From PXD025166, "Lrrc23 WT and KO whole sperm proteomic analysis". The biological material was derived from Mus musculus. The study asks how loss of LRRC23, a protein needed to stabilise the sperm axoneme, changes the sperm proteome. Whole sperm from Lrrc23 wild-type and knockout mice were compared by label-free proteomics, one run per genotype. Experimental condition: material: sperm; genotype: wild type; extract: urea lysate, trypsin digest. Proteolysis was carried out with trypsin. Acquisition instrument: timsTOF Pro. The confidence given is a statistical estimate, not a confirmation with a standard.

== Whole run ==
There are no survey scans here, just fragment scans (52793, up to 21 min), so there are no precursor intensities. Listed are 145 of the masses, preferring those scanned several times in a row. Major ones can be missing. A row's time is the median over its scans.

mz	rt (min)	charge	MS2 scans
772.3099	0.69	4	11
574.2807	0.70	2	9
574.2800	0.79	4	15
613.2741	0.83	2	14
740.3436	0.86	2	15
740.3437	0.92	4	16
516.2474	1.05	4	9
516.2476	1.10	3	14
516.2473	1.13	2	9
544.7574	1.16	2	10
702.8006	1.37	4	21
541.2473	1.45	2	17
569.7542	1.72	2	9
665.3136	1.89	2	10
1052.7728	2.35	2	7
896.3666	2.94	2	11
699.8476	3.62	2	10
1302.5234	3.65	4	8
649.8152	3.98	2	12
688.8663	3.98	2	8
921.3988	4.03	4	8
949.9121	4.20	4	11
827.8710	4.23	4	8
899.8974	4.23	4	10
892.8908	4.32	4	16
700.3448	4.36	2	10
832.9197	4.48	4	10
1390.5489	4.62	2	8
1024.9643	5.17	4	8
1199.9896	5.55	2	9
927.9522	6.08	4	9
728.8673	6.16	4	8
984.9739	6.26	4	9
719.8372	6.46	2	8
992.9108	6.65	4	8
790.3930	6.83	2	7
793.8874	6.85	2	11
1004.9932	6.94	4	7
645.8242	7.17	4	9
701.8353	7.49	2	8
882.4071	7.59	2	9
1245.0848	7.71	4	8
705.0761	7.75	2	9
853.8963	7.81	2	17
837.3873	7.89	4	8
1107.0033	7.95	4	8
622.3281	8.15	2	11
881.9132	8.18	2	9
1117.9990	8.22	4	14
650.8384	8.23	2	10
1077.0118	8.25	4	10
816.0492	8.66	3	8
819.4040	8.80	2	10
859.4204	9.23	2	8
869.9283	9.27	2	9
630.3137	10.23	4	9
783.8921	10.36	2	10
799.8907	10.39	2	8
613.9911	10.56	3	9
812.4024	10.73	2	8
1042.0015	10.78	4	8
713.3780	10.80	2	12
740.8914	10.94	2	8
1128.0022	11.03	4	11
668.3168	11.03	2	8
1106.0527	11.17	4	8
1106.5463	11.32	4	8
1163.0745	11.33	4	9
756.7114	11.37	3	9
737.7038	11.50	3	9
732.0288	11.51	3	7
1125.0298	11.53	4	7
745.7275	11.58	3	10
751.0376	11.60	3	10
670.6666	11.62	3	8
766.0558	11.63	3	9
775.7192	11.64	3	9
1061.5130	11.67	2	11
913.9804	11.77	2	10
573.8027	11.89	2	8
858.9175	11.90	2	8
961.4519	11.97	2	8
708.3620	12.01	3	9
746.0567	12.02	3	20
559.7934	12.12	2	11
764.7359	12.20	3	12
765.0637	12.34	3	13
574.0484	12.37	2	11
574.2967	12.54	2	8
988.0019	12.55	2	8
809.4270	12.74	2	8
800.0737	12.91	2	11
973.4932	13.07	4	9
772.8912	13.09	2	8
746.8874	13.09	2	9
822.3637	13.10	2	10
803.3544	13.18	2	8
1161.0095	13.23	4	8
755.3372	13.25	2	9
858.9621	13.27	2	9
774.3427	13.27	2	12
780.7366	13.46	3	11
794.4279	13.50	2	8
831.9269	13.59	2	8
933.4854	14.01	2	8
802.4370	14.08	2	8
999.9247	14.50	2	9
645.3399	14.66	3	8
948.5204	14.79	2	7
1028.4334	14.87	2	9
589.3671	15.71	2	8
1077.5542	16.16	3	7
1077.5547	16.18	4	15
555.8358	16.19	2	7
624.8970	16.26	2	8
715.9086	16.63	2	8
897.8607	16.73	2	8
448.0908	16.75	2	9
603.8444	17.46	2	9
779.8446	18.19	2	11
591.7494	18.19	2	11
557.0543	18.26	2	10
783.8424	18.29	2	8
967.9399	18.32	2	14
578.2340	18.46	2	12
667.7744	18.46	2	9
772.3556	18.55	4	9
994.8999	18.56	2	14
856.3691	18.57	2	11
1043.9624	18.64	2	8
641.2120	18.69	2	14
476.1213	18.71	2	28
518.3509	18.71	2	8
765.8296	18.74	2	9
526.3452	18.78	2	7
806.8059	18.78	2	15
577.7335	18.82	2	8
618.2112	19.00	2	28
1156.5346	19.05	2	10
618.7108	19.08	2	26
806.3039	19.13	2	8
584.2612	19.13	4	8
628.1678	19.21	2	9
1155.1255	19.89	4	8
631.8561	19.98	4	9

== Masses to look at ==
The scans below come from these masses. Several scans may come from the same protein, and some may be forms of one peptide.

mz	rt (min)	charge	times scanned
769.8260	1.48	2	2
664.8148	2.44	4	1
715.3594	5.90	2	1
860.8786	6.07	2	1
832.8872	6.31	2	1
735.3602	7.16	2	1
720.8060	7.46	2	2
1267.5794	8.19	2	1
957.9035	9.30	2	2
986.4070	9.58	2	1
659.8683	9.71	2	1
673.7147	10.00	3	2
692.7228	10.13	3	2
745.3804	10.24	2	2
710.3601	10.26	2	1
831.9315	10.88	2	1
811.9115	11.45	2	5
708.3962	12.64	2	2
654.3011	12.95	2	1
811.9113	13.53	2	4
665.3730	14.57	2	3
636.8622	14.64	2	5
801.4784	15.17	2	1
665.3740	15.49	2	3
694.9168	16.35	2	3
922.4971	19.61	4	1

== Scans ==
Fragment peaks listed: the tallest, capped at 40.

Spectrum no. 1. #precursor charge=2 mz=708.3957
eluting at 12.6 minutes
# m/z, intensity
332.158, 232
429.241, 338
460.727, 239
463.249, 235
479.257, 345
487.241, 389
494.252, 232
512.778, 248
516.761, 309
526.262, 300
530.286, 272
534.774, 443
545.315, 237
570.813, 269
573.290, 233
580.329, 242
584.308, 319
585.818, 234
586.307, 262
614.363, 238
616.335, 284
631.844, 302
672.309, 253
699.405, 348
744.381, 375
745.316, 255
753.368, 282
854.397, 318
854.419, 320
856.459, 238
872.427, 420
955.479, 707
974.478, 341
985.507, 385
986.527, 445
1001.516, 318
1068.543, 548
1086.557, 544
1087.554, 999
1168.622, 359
Leading candidate: ITTVFSHAQTVVL - 35% / anything else - 65%
From: Small ribosomal subunit protein eS27 (Rps27, Q6ZWU9) (or a close relative), if the peptide is right
Fragment annotation:
534.774 → b10-H2O^2
584.308 → b11-H2O^2
699.405 → precursor-H2O^2
985.507 → b9
1068.543 → b10-H2O
1086.557 → b10
1168.622 → b11-NH3

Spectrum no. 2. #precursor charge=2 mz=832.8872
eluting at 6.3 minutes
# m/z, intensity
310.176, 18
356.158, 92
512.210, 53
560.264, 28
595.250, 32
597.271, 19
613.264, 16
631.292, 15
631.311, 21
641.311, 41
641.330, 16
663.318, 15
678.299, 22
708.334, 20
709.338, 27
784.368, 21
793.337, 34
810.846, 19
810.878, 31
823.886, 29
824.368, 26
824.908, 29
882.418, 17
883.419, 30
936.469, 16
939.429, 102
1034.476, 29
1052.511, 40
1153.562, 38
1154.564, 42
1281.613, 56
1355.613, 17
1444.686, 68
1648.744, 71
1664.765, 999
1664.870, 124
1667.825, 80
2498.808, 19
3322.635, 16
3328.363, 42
Leading candidate: (cam)-YYQTIGNHASYYK - 85% / anything else - 15%
From: 26S proteasome non-ATPase regulatory subunit 13 (Psmd13, Q9WVJ2)
Fragment annotation:
310.176 → y2
356.158 → a2
512.210 → b3
560.264 → y4
595.250 → b4-H2O
613.264 → b4
631.311 → y5
641.311 → y11^2
678.299 → b11^2
708.334 → b5-H2O
823.886 → precursor-H2O^2
824.368 → precursor-NH3^2
882.418 → y7
939.429 → y8
1034.476 → b8
1052.511 → y9
1153.562 → y10
1154.564 → y10 13C
1281.613 → y11
1355.613 → b11
1444.686 → y12
1664.765 → precursor

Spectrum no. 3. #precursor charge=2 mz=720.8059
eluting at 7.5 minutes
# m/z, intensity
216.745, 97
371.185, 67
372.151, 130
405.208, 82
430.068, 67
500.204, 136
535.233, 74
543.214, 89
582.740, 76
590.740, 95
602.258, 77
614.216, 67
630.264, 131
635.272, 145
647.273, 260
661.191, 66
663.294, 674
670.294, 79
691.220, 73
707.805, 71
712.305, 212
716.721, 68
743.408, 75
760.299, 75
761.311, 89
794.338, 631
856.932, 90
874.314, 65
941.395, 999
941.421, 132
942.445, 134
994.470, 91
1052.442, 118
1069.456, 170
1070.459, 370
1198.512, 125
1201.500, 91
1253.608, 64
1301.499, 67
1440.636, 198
Leading candidate: (cam)-GGAEQFMEETER - 70% / anything else - 30%
From: T-complex protein 1 subunit eta (Cct7, P80313), if the peptide is right
Fragment annotation:
372.151 → b4
405.208 → y3
500.204 → b5
535.233 → y8^2
590.740 → y9-H2O^2
635.272 → y10^2
647.273 → b6
663.294 → y5
712.305 → precursor-NH3^2
760.299 → b7-H2O
794.338 → y6
941.395 → y7
1052.442 → y8-NH3
1069.456 → y8
1198.512 → y9

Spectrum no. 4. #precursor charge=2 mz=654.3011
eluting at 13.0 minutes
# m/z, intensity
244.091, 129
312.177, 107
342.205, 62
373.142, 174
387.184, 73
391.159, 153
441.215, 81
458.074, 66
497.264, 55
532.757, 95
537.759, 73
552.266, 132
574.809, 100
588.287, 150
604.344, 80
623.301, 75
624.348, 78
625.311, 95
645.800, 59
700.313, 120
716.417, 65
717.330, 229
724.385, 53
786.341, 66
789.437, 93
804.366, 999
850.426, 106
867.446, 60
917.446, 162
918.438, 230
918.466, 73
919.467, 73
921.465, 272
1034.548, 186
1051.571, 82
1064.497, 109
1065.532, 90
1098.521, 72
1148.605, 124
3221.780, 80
Leading candidate: ENFISEFEHR - 99%
From: 26S proteasome non-ATPase regulatory subunit 13 (Psmd13, Q9WVJ2)
Fragment annotation:
244.091 → b2
312.177 → y2
391.159 → b3
441.215 → y3
532.757 → y8^2
588.287 → y4
645.800 → precursor-NH3^2
700.313 → y5-NH3
717.330 → y5
786.341 → y6-H2O
804.366 → y6
917.446 → y7
1064.497 → y8

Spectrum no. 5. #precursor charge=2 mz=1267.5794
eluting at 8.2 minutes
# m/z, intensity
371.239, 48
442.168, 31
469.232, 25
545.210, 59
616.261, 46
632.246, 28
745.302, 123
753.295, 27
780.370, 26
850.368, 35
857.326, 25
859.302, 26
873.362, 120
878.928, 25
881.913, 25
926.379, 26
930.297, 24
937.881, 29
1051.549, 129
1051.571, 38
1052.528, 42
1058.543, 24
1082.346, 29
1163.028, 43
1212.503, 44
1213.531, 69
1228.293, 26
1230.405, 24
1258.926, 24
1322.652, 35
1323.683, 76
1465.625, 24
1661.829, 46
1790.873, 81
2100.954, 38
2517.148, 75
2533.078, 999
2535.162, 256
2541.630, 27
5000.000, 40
Leading candidate: (ac)-ASSEQAEQPNQPSSPPGSENVVPR - 90%
From: Peroxisomal membrane protein PEX14 (Pex14, Q9R0A0)
Fragment annotation:
371.239 → y3
545.210 → b5
616.261 → b6
745.302 → b7
873.362 → b8
1051.549 → y10
1212.503 → b11
1322.652 → y13
1465.625 → b14-H2O
1661.829 → y16
2100.954 → y20-NH3

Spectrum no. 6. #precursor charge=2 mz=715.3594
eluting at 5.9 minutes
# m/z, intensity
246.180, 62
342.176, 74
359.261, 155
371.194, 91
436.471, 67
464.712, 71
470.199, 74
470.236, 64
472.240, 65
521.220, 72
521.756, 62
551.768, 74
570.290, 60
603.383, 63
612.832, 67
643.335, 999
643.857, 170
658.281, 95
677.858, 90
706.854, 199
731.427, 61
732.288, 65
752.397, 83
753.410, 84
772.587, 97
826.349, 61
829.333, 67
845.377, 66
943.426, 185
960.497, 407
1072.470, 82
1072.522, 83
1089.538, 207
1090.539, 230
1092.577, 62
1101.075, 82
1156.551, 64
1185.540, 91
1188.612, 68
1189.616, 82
Leading candidate: GSPVEDNEKDLVK - 99%
From: 26S proteasome non-ATPase regulatory subunit 4 (Psmd4, O35226)
Fragment annotation:
246.180 → y2
359.261 → y3
472.240 → y8-NH3^2
643.335 → y11^2
731.427 → y6
960.497 → y8
1089.538 → y9
1090.539 → y9 13C
1188.612 → y10
1189.616 → y10 13C

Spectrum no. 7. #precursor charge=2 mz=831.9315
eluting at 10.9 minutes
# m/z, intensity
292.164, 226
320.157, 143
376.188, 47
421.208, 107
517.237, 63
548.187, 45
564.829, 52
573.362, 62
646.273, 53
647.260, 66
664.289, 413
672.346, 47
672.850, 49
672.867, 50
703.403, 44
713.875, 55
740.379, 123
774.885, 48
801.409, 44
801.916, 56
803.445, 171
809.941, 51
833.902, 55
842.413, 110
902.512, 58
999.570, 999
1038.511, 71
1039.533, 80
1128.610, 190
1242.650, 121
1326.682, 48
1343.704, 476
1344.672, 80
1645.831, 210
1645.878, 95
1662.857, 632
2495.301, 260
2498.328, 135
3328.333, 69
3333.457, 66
Leading candidate: (cam)-YVTNEPVTEAEILK - 50% / anything else - 50%
From: MAGE family member A13 (Magea13, Q99PA7), if the peptide is right
Fragment annotation:
292.164 → a2
320.157 → b2
421.208 → b3
517.237 → b4-H2O
573.362 → y5
646.273 → b5-H2O
647.260 → b5-NH3
664.289 → b5
672.346 → y12^2
672.850 → y12^2 13C
803.445 → y7
842.413 → b7-H2O
902.512 → y8
999.570 → y9
1128.610 → y10
1242.650 → y11
1326.682 → y12-NH3
1343.704 → y12
1662.857 → precursor

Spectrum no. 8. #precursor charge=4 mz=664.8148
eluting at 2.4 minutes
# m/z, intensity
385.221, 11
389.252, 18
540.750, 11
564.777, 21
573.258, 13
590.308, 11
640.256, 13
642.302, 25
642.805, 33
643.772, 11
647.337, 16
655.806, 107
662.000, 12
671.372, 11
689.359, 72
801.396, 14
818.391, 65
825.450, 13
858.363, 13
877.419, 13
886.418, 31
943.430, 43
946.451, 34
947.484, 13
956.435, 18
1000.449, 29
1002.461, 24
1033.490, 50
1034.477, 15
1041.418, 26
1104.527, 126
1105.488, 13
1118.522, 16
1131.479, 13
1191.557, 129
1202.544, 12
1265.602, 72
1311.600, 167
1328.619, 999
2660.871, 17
Leading candidate: unidentified

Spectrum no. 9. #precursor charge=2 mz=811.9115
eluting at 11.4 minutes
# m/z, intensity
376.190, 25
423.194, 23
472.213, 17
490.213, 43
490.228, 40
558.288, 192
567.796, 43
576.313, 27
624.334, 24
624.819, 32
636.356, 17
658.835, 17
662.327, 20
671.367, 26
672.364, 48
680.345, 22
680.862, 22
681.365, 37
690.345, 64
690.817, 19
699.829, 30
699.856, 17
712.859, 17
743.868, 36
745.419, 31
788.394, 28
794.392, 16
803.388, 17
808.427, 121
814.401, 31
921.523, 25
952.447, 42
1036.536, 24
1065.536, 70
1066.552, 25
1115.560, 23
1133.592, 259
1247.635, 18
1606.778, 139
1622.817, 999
Leading candidate: FDLNPDLHLPAENK - 99%
From: Nardilysin (Nrdc, Q8BHG1)
Fragment annotation:
376.190 → b3
472.213 → b4-H2O
490.228 → b4
558.288 → y5
576.313 → internal PDLHL
671.367 → y6
680.862 → y12^2
803.388 → precursor-NH3^2
808.427 → y7
921.523 → y8
952.447 → b8
1036.536 → y9
1065.536 → b9
1133.592 → y10
1247.635 → y11
1622.817 → precursor

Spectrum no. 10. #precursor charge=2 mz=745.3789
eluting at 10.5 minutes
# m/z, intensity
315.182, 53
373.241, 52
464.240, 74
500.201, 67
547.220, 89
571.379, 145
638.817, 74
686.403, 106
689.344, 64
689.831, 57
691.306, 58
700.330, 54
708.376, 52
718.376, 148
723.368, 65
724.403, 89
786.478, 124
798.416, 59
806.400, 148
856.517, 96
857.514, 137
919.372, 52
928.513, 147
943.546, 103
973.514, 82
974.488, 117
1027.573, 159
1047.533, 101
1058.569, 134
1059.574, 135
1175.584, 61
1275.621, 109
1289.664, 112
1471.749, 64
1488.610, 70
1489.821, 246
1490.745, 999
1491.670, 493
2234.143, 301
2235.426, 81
Leading candidate: ITGC(cam)DSAVDLTLPK - 90%
From: Sec1 family domain-containing protein 2 (Scfd2, Q8BTY8)
Fragment annotation:
547.220 → b5
571.379 → y5
686.403 → y6
856.517 → y8
919.372 → b9
943.546 → y9
1058.569 → y10
1059.574 → y10 13C
1275.621 → y12

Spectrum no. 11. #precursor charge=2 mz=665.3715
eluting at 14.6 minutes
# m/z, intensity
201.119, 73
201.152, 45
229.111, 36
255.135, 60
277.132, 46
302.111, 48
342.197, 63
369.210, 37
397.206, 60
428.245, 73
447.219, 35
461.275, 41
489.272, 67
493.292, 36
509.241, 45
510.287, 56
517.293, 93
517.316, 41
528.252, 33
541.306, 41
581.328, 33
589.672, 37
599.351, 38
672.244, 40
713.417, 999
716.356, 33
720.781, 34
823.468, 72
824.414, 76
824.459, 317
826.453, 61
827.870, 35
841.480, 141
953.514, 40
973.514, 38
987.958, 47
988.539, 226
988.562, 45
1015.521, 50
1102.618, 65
Leading candidate: DLLFQPVAE(cam)LK - 35% / anything else - 65%
From: ATP-dependent 6-phosphofructokinase, platelet type (Pfkp, Q9WUA3), if the peptide is right
Fragment annotation:
201.119 → a2
342.197 → b3
428.245 → y3-H2O
461.275 → a4
489.272 → b4
517.293 → y4
599.351 → y5-NH3
713.417 → y6
823.468 → y7-H2O
824.459 → y7-NH3
841.480 → y7
988.539 → y8

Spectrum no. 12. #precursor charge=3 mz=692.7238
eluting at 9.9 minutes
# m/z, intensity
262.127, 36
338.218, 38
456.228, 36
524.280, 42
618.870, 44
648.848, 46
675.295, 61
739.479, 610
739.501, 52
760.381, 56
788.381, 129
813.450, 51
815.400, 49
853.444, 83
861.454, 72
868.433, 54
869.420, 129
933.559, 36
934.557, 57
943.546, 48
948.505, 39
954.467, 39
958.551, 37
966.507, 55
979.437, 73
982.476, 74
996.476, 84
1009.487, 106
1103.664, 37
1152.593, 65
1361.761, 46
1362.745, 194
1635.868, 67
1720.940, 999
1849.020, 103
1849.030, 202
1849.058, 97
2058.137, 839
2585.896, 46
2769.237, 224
Leading candidate: QVKPYVEEGLH(cam)PQIIIR - 40% / anything else - 60%
From: T-complex protein 1 subunit eta (Cct7, P80313), if the peptide is right
Fragment annotation:
338.218 → b3-H2O
675.295 → internal PYVEEG
739.479 → y6
933.559 → y7
1103.664 → y9
1361.761 → y11
1720.940 → y14
1849.030 → y15

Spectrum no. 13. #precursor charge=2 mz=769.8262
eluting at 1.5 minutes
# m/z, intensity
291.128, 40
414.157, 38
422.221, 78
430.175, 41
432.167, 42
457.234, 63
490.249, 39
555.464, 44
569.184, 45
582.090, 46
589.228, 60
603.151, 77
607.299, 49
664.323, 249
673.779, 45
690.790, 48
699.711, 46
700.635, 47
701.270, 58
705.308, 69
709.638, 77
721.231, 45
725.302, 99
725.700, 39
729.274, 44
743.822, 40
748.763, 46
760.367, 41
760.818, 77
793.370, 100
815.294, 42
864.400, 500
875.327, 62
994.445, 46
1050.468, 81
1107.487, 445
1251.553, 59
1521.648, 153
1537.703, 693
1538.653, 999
Leading candidate: ASEGSGGEAEGGQSTSK - 99%
From: MAGE family member A13 (Magea13, Q99PA7)
Fragment annotation:
414.157 → b5-H2O
422.221 → y4
432.167 → b5
607.299 → y6
664.323 → y7
690.790 → y15^2
725.302 → y16-H2O^2
760.818 → precursor-H2O^2
793.370 → y8
864.400 → y9
875.327 → b10
1050.468 → y11
1107.487 → y12
1251.553 → y14
1538.653 → precursor

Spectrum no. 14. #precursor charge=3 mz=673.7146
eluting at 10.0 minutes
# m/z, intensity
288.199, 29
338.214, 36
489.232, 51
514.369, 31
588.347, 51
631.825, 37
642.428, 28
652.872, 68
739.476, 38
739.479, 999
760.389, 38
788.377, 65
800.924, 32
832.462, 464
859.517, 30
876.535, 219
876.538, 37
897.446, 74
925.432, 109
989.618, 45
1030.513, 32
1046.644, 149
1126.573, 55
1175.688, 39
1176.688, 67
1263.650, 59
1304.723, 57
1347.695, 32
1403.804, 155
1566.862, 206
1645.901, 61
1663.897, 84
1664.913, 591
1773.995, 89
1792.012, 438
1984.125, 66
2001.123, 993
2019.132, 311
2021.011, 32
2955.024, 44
Leading candidate: QVKPYVEEGLHPQIIIR - 99%
From: T-complex protein 1 subunit eta (Cct7, P80313)
Fragment annotation:
288.199 → y2
338.214 → b3-H2O
489.232 → internal PYVE
514.369 → y4
588.347 → y10^2
631.825 → b11-H2O^2
642.428 → y5
652.872 → y11^2
739.479 → y6
800.924 → b14-H2O^2
832.462 → y14^2
859.517 → y7-NH3
876.538 → y7
989.618 → y8
1030.513 → b9
1046.644 → y9
1126.573 → b10-NH3
1175.688 → y10
1263.650 → b11-NH3
1304.723 → y11
1403.804 → y12
1566.862 → y13
1645.901 → y14-H2O
1663.897 → y14
1773.995 → y15-H2O
1792.012 → y15
2019.132 → precursor

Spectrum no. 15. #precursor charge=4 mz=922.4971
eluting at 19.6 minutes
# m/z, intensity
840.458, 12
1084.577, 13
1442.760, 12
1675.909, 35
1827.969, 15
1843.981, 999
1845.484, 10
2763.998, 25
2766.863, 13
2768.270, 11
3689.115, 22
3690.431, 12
Leading candidate: VRESELQVHSALLGRPAPFGDVC(cam)LLRLQELQR - 60% / anything else - 40%
From: Centrosomal protein of 85 kDa (Cep85, Q8BMK0), if the peptide is right
Fragment annotation:
1084.577 → y18^2
1442.760 → b26-NH3^2
1675.909 → b15
1843.981 → b17

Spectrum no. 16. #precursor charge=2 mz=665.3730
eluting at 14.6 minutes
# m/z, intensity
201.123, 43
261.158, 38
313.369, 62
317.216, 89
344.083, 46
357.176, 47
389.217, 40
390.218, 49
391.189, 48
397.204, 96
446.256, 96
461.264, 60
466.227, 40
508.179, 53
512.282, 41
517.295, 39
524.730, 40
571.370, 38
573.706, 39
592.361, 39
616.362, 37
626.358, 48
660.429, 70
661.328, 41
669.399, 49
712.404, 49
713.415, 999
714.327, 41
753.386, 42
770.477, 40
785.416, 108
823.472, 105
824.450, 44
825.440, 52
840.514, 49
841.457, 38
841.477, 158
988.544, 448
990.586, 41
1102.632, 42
Leading candidate: DLLFQPVAELK(cam) - 40% / DLLFQPVAE(cam)LK - 25% / anything else - 35%
Too few site-determining ions to place the modification firmly.
From: ATP-dependent 6-phosphofructokinase, platelet type (Pfkp, Q9WUA3), if the peptide is right
Fragment annotation under the best match:
201.123 → a2
261.158 → internal LF
317.216 → y2
389.217 → internal LFQ
397.204 → internal PVAE
446.256 → y3
517.295 → y4
616.362 → y5
713.415 → y6
824.450 → y7-NH3
841.477 → y7
988.544 → y8

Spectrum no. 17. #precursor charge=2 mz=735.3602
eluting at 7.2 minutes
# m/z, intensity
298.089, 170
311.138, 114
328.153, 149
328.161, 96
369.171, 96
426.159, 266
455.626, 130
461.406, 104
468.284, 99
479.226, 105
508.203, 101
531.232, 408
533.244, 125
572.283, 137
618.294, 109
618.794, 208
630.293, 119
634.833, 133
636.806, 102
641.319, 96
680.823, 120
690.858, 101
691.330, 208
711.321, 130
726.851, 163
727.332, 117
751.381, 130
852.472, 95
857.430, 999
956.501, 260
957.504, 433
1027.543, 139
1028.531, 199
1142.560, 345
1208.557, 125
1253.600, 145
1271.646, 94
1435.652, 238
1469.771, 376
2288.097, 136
Leading candidate: AQQDAVNIVC(cam)HSK - 99%
From: 26S proteasome non-ATPase regulatory subunit 4 (Psmd4, O35226)
Fragment annotation:
311.138 → b3-NH3
328.161 → b3
426.159 → b4-NH3
531.232 → y4
618.794 → b11^2
630.293 → y5
691.330 → y12-NH3^2
726.851 → precursor-NH3^2
727.332 → b7
857.430 → y7
956.501 → y8
1027.543 → y9
1142.560 → y10
1253.600 → y11-NH3

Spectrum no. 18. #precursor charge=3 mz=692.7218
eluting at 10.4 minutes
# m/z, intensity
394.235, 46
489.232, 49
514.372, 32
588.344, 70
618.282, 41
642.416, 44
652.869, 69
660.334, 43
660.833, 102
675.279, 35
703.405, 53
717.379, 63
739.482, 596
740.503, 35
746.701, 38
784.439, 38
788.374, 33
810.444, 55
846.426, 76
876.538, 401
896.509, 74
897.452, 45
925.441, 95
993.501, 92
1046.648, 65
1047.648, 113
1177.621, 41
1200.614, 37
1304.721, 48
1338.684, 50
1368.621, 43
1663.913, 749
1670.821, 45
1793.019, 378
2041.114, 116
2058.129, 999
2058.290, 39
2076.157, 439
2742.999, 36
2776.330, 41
Compared with scan 14, this peptide measures about 57.02 Da heavier. The peaks in common include scan 14's y4, y6, y7, y9, y10^2, y11, y11^2 and y14.
Leading candidate: (cam)-QVKPYVEEGLHPQIIIR - 70% / anything else - 30%
From: T-complex protein 1 subunit eta (Cct7, P80313), if the peptide is right
Fragment annotation:
489.232 → internal PYVE
514.372 → y4
588.344 → y10^2
652.869 → y11^2
660.334 → b11-H2O^2
660.833 → b11-NH3^2
739.482 → y6
876.538 → y7
896.509 → y15^2
1046.648 → y9
1200.614 → b10
1304.721 → y11
1663.913 → y14
2076.157 → precursor

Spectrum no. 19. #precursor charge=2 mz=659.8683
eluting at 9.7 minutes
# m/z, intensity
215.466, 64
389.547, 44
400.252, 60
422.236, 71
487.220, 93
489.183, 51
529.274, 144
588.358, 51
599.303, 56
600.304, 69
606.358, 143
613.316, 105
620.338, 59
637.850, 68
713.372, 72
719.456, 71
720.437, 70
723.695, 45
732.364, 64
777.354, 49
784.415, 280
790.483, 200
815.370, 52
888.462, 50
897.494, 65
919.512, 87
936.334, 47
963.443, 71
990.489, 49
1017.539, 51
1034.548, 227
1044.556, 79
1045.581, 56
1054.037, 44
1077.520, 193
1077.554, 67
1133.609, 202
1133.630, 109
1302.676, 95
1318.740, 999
Leading candidate: (cam)-KVDEAIALFQK - 60% / K(cam)VDEAIALFQK - 30%
Too few site-determining ions to place the modification firmly.
From: Valine--tRNA ligase (Vars1, Q9Z1Q9)
Fragment annotation under the best match:
422.236 → y3
600.304 → b5
606.358 → y5
713.372 → b6
719.456 → y6
784.415 → b7
790.483 → y7
897.494 → b8
919.512 → y8
1017.539 → y9-NH3
1034.548 → y9
1044.556 → b9
1133.630 → y10

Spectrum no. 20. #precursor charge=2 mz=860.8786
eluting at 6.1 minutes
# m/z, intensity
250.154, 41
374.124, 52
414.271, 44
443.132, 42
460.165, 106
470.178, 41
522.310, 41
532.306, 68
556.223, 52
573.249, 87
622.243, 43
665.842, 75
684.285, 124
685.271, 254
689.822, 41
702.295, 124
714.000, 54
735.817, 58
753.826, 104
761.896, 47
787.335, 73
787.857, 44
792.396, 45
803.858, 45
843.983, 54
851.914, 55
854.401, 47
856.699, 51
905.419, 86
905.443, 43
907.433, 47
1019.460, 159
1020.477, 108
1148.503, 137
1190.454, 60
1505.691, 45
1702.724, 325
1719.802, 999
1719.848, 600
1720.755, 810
Leading candidate: NTEDLENDEELGNTK - 90%
From: Fibrous sheath-interacting protein 1 (Fsip1, Q9D3V5)
Fragment annotation:
460.165 → b4
532.306 → y5
556.223 → b5-NH3
573.249 → b5
684.285 → b6-H2O
685.271 → b6-NH3
702.295 → b6
803.858 → y14^2
905.419 → y8
1019.460 → y9
1148.503 → y10
1720.755 → precursor

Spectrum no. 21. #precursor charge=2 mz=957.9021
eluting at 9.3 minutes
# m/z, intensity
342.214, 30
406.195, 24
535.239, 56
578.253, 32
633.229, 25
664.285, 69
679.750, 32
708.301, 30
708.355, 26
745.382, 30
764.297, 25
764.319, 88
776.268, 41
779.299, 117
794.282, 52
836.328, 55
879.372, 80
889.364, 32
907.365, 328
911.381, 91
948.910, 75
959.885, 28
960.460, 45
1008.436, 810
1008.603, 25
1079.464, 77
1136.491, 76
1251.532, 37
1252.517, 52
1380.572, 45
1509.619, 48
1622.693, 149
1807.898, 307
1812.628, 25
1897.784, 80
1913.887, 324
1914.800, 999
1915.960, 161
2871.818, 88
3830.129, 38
Leading candidate: YELEEDGAPFGEDSNSR - 99%
From: Nardilysin (Nrdc, Q8BHG1)
Fragment annotation:
406.195 → b3
535.239 → b4
578.253 → y5
664.285 → b5
764.319 → y7
779.299 → b6
836.328 → b7
879.372 → a8
889.364 → b8-H2O
907.365 → b8
911.381 → y8
948.910 → precursor-H2O^2
1008.436 → y9
1079.464 → y10
1136.491 → y11
1251.532 → y12
1380.572 → y13
1509.619 → y14
1622.693 → y15
1914.800 → precursor

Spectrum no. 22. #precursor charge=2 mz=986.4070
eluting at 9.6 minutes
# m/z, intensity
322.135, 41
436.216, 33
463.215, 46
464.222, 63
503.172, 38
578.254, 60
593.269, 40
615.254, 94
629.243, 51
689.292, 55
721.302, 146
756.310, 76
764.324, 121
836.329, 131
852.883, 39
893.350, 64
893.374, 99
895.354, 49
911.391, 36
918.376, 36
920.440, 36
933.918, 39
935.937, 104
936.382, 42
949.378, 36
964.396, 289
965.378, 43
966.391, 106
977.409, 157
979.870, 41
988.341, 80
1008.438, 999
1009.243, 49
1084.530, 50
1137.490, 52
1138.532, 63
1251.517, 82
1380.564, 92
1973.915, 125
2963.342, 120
Relative to scan 21, this peptide measures about 57.01 Da heavier. Recurring here: that scan's y5, y7, y8, y9, y12 and y13. Moved by the same mass: scan 21's b3 to 463.215, b5 to 721.302, b6 to 836.329, b7 to 893.350, b8 to 964.396.
Leading candidate: (cam)-YELEEDGAPFGEDSNSR - 70% / anything else - 30%
From: Nardilysin (Nrdc, Q8BHG1), if the peptide is right
Fragment annotation:
322.135 → a2
463.215 → b3
578.254 → y5
689.292 → y6-H2O
721.302 → b5
764.324 → y7
836.329 → b6
893.350 → b7
893.374 → y8-H2O
911.391 → y8
964.396 → b8
977.409 → precursor-H2O^2
1008.438 → y9
1251.517 → y12
1380.564 → y13

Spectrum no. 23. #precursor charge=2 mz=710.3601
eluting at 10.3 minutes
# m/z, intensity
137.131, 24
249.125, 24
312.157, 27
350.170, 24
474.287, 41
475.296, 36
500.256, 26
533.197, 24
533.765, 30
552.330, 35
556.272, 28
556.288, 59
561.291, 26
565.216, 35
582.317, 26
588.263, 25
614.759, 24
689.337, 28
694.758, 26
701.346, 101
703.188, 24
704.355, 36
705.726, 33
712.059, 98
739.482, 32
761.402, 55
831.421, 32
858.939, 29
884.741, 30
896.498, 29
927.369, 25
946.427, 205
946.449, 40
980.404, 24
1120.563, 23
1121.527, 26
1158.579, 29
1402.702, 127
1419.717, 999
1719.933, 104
Leading candidate: (cam)-RNLDFQDVLDK - 35% / anything else - 65%
From: RNA-splicing ligase RtcB homolog (Rtcb, Q99LF4), if the peptide is right
Fragment annotation:
474.287 → y4
556.272 → b4
701.346 → precursor-H2O^2
946.427 → b7
1158.579 → b9
1419.717 → precursor

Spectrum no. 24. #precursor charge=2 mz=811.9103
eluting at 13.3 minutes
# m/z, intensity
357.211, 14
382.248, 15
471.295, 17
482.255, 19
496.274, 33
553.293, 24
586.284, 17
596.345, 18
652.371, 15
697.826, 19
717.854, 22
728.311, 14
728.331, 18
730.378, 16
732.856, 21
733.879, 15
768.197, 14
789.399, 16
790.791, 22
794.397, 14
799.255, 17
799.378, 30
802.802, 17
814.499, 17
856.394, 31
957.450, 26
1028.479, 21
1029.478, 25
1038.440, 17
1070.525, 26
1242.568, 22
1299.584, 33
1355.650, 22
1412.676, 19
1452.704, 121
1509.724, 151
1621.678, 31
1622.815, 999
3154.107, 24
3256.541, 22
Leading candidate: LPIGDVATQYFAD(cam)R - 70% / anything else - 30%
From: T-complex protein 1 subunit eta (Cct7, P80313), if the peptide is right
Fragment annotation:
496.274 → b5
697.826 → y12-H2O^2
728.331 → y5
856.394 → y6
957.450 → y7
1028.479 → y8
1029.478 → y8 13C
1242.568 → y10
1299.584 → y11
1412.676 → y12
1509.724 → y13
1622.815 → precursor

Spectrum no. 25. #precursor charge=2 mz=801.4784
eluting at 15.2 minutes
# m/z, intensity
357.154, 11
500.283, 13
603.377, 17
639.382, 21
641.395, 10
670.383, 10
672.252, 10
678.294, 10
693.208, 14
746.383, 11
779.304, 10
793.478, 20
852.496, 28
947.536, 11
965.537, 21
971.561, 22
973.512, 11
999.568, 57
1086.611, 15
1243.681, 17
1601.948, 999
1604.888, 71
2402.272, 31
Leading candidate: (cam)-RILQAVNFPFLVK - 30% / anything else - 70%
From: cAMP-dependent protein kinase catalytic subunit alpha (Prkaca, P05132), if the peptide is right
Fragment annotation:
500.283 → b8^2
603.377 → y5
639.382 → b5
852.496 → b7
971.561 → a8
999.568 → b8
1243.681 → b10

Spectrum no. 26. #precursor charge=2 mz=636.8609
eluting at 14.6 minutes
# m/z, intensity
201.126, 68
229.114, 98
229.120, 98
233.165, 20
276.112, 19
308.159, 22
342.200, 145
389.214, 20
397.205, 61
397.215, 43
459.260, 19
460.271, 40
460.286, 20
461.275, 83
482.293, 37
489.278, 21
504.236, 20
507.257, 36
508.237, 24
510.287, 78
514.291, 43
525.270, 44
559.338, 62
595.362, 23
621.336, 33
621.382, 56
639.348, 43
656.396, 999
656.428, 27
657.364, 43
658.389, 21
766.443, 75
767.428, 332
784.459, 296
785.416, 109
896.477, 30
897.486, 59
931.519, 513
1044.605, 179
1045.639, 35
Leading candidate: DLLFQPVAELK - 99%
From: ATP-dependent 6-phosphofructokinase, platelet type (Pfkp, Q9WUA3)
Fragment annotation:
201.126 → a2
229.120 → b2
342.200 → b3
389.214 → internal LFQ
397.205 → internal PVAE
460.271 → y4
461.275 → a4
489.278 → b4
510.287 → internal PVAEL
514.291 → y9-NH3^2
559.338 → y5
656.396 → y6
766.443 → y7-H2O
767.428 → y7-NH3
784.459 → y7
931.519 → y8
1044.605 → y9

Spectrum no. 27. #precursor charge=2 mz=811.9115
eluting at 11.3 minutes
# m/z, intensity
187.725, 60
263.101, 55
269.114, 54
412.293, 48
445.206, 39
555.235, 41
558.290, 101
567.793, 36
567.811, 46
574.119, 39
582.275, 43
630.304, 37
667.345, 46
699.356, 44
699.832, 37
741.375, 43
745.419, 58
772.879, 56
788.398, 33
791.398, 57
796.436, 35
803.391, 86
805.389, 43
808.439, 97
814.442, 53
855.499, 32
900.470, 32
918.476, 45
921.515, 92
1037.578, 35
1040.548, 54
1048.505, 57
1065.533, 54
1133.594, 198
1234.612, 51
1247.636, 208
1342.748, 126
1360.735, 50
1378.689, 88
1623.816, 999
The same precursor as scan 9 and at about the same time. Shared peaks include that scan's b9, y5, y7, y8, y10 and y11.
Leading candidate: FDLNPDLHLPAENK - 90%
From: Nardilysin (Nrdc, Q8BHG1)
Fragment annotation:
263.101 → b2
558.290 → y5
791.398 → y7-NH3
803.391 → precursor-NH3^2
808.439 → y7
921.515 → y8
1048.505 → b9-NH3
1065.533 → b9
1133.594 → y10
1247.636 → y11
1360.735 → y12

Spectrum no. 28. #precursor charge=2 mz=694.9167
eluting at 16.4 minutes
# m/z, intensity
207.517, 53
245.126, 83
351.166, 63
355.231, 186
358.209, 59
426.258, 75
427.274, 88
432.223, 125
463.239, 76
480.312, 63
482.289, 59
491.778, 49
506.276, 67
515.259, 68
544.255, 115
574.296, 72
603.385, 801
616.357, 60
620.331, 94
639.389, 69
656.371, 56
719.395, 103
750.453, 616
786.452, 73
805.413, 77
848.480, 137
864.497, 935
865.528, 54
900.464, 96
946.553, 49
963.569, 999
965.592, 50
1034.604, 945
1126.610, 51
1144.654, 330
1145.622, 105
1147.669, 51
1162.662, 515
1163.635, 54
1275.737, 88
Leading candidate: ILQAVNFPFLVK - 99%
From: cAMP-dependent protein kinase catalytic subunit alpha (Prkaca, P05132)
Fragment annotation:
355.231 → b3
432.223 → internal AVNF
482.289 → y8^2
603.385 → y5
639.389 → b6
750.453 → y6
786.452 → b7
864.497 → y7
946.553 → y8-NH3
963.569 → y8
1034.604 → y9
1126.610 → b10-NH3
1145.622 → y10-NH3
1162.662 → y10
1275.737 → y11

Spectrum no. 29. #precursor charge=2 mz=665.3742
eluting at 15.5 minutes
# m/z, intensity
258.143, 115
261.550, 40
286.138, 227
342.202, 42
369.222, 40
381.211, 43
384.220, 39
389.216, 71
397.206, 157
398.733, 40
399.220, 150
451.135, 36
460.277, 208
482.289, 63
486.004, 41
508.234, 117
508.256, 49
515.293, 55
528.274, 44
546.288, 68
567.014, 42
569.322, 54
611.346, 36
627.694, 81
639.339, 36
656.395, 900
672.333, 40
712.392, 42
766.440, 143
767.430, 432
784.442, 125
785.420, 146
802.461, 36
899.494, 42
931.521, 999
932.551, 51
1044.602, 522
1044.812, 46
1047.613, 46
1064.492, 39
Leading candidate: (cam)-DLLFQPVAELK - 45% / D(cam)LLFQPVAELK - 20% / anything else - 35%
Too few site-determining ions to place the modification firmly.
From: ATP-dependent 6-phosphofructokinase, platelet type (Pfkp, Q9WUA3), if the peptide is right
Fragment annotation under the best match:
258.143 → a2
286.138 → b2
381.211 → b3-H2O
384.220 → y7-NH3^2
389.216 → internal LFQ
397.206 → internal PVAE
399.220 → b3
460.277 → y4
528.274 → b4-H2O
546.288 → b4
656.395 → y6
766.440 → y7-H2O
767.430 → y7-NH3
784.442 → y7
931.521 → y8
1044.602 → y9

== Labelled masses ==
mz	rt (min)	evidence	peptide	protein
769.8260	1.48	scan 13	ASEGSGGEAEGGQSTSK	Magea13
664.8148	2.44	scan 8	unlabelled	-
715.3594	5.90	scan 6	GSPVEDNEKDLVK	Psmd4
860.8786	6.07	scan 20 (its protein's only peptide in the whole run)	NTEDLENDEELGNTK	Fsip1 (rests on one peptide)
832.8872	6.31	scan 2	(cam)-YYQTIGNHASYYK	Psmd13
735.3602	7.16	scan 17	AQQDAVNIVC(cam)HSK	Psmd4
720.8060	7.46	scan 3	(cam)-GGAEQFMEETER (uncertain)	Cct7, if the peptide is right
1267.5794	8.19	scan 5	(ac)-ASSEQAEQPNQPSSPPGSENVVPR	Pex14
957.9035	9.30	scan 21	YELEEDGAPFGEDSNSR	Nrdc
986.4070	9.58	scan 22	(cam)-YELEEDGAPFGEDSNSR (uncertain)	Nrdc, if the peptide is right
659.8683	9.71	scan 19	(cam)-KVDEAIALFQK (site uncertain)	Vars1
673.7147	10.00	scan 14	QVKPYVEEGLHPQIIIR	Cct7
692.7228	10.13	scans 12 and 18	(cam)-QVKPYVEEGLHPQIIIR (uncertain)	Cct7, if the peptide is right
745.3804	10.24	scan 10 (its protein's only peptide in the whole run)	ITGC(cam)DSAVDLTLPK	Scfd2 (rests on one peptide)
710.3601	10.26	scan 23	(cam)-RNLDFQDVLDK (only a guess)	Rtcb, if the peptide is right
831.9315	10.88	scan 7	(cam)-YVTNEPVTEAEILK (uncertain)	Magea13, if the peptide is right
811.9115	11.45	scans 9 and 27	FDLNPDLHLPAENK	Nrdc
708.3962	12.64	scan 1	ITTVFSHAQTVVL (only a guess)	Rps27 (or a close relative), if the peptide is right
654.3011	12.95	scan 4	ENFISEFEHR	Psmd13
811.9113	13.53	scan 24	LPIGDVATQYFAD(cam)R (uncertain)	Cct7, if the peptide is right
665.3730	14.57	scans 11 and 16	DLLFQPVAELK(cam) (only a guess)	Pfkp, if the peptide is right
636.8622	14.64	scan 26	DLLFQPVAELK	Pfkp
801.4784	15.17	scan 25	(cam)-RILQAVNFPFLVK (only a guess)	Prkaca, if the peptide is right
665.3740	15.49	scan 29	(cam)-DLLFQPVAELK (only a guess)	Pfkp, if the peptide is right
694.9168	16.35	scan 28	ILQAVNFPFLVK	Prkaca
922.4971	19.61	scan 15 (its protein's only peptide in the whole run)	VRESELQVHSALLGRPAPFGDVC(cam)LLRLQELQR (uncertain)	Cep85, if the peptide is right (rests on one peptide)

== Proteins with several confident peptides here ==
- Scans 2 and 4: 2 peptides of 26S proteasome non-ATPase regulatory subunit 13 (Psmd13, Q9WVJ2). These scans cover residues 61-70 and 162-174 of its 376 residues.
- Scans 6 and 17: 2 peptides of 26S proteasome non-ATPase regulatory subunit 4 (Psmd4, O35226). These scans cover residues 28-40 and 114-126 of its 376 residues.
- Scans 9, 21 and 27: 2 peptides of Nardilysin (Nrdc, Q8BHG1). These scans cover residues 659-672 and 1104-1120 of its 1161 residues. Scan 22 may belong here too.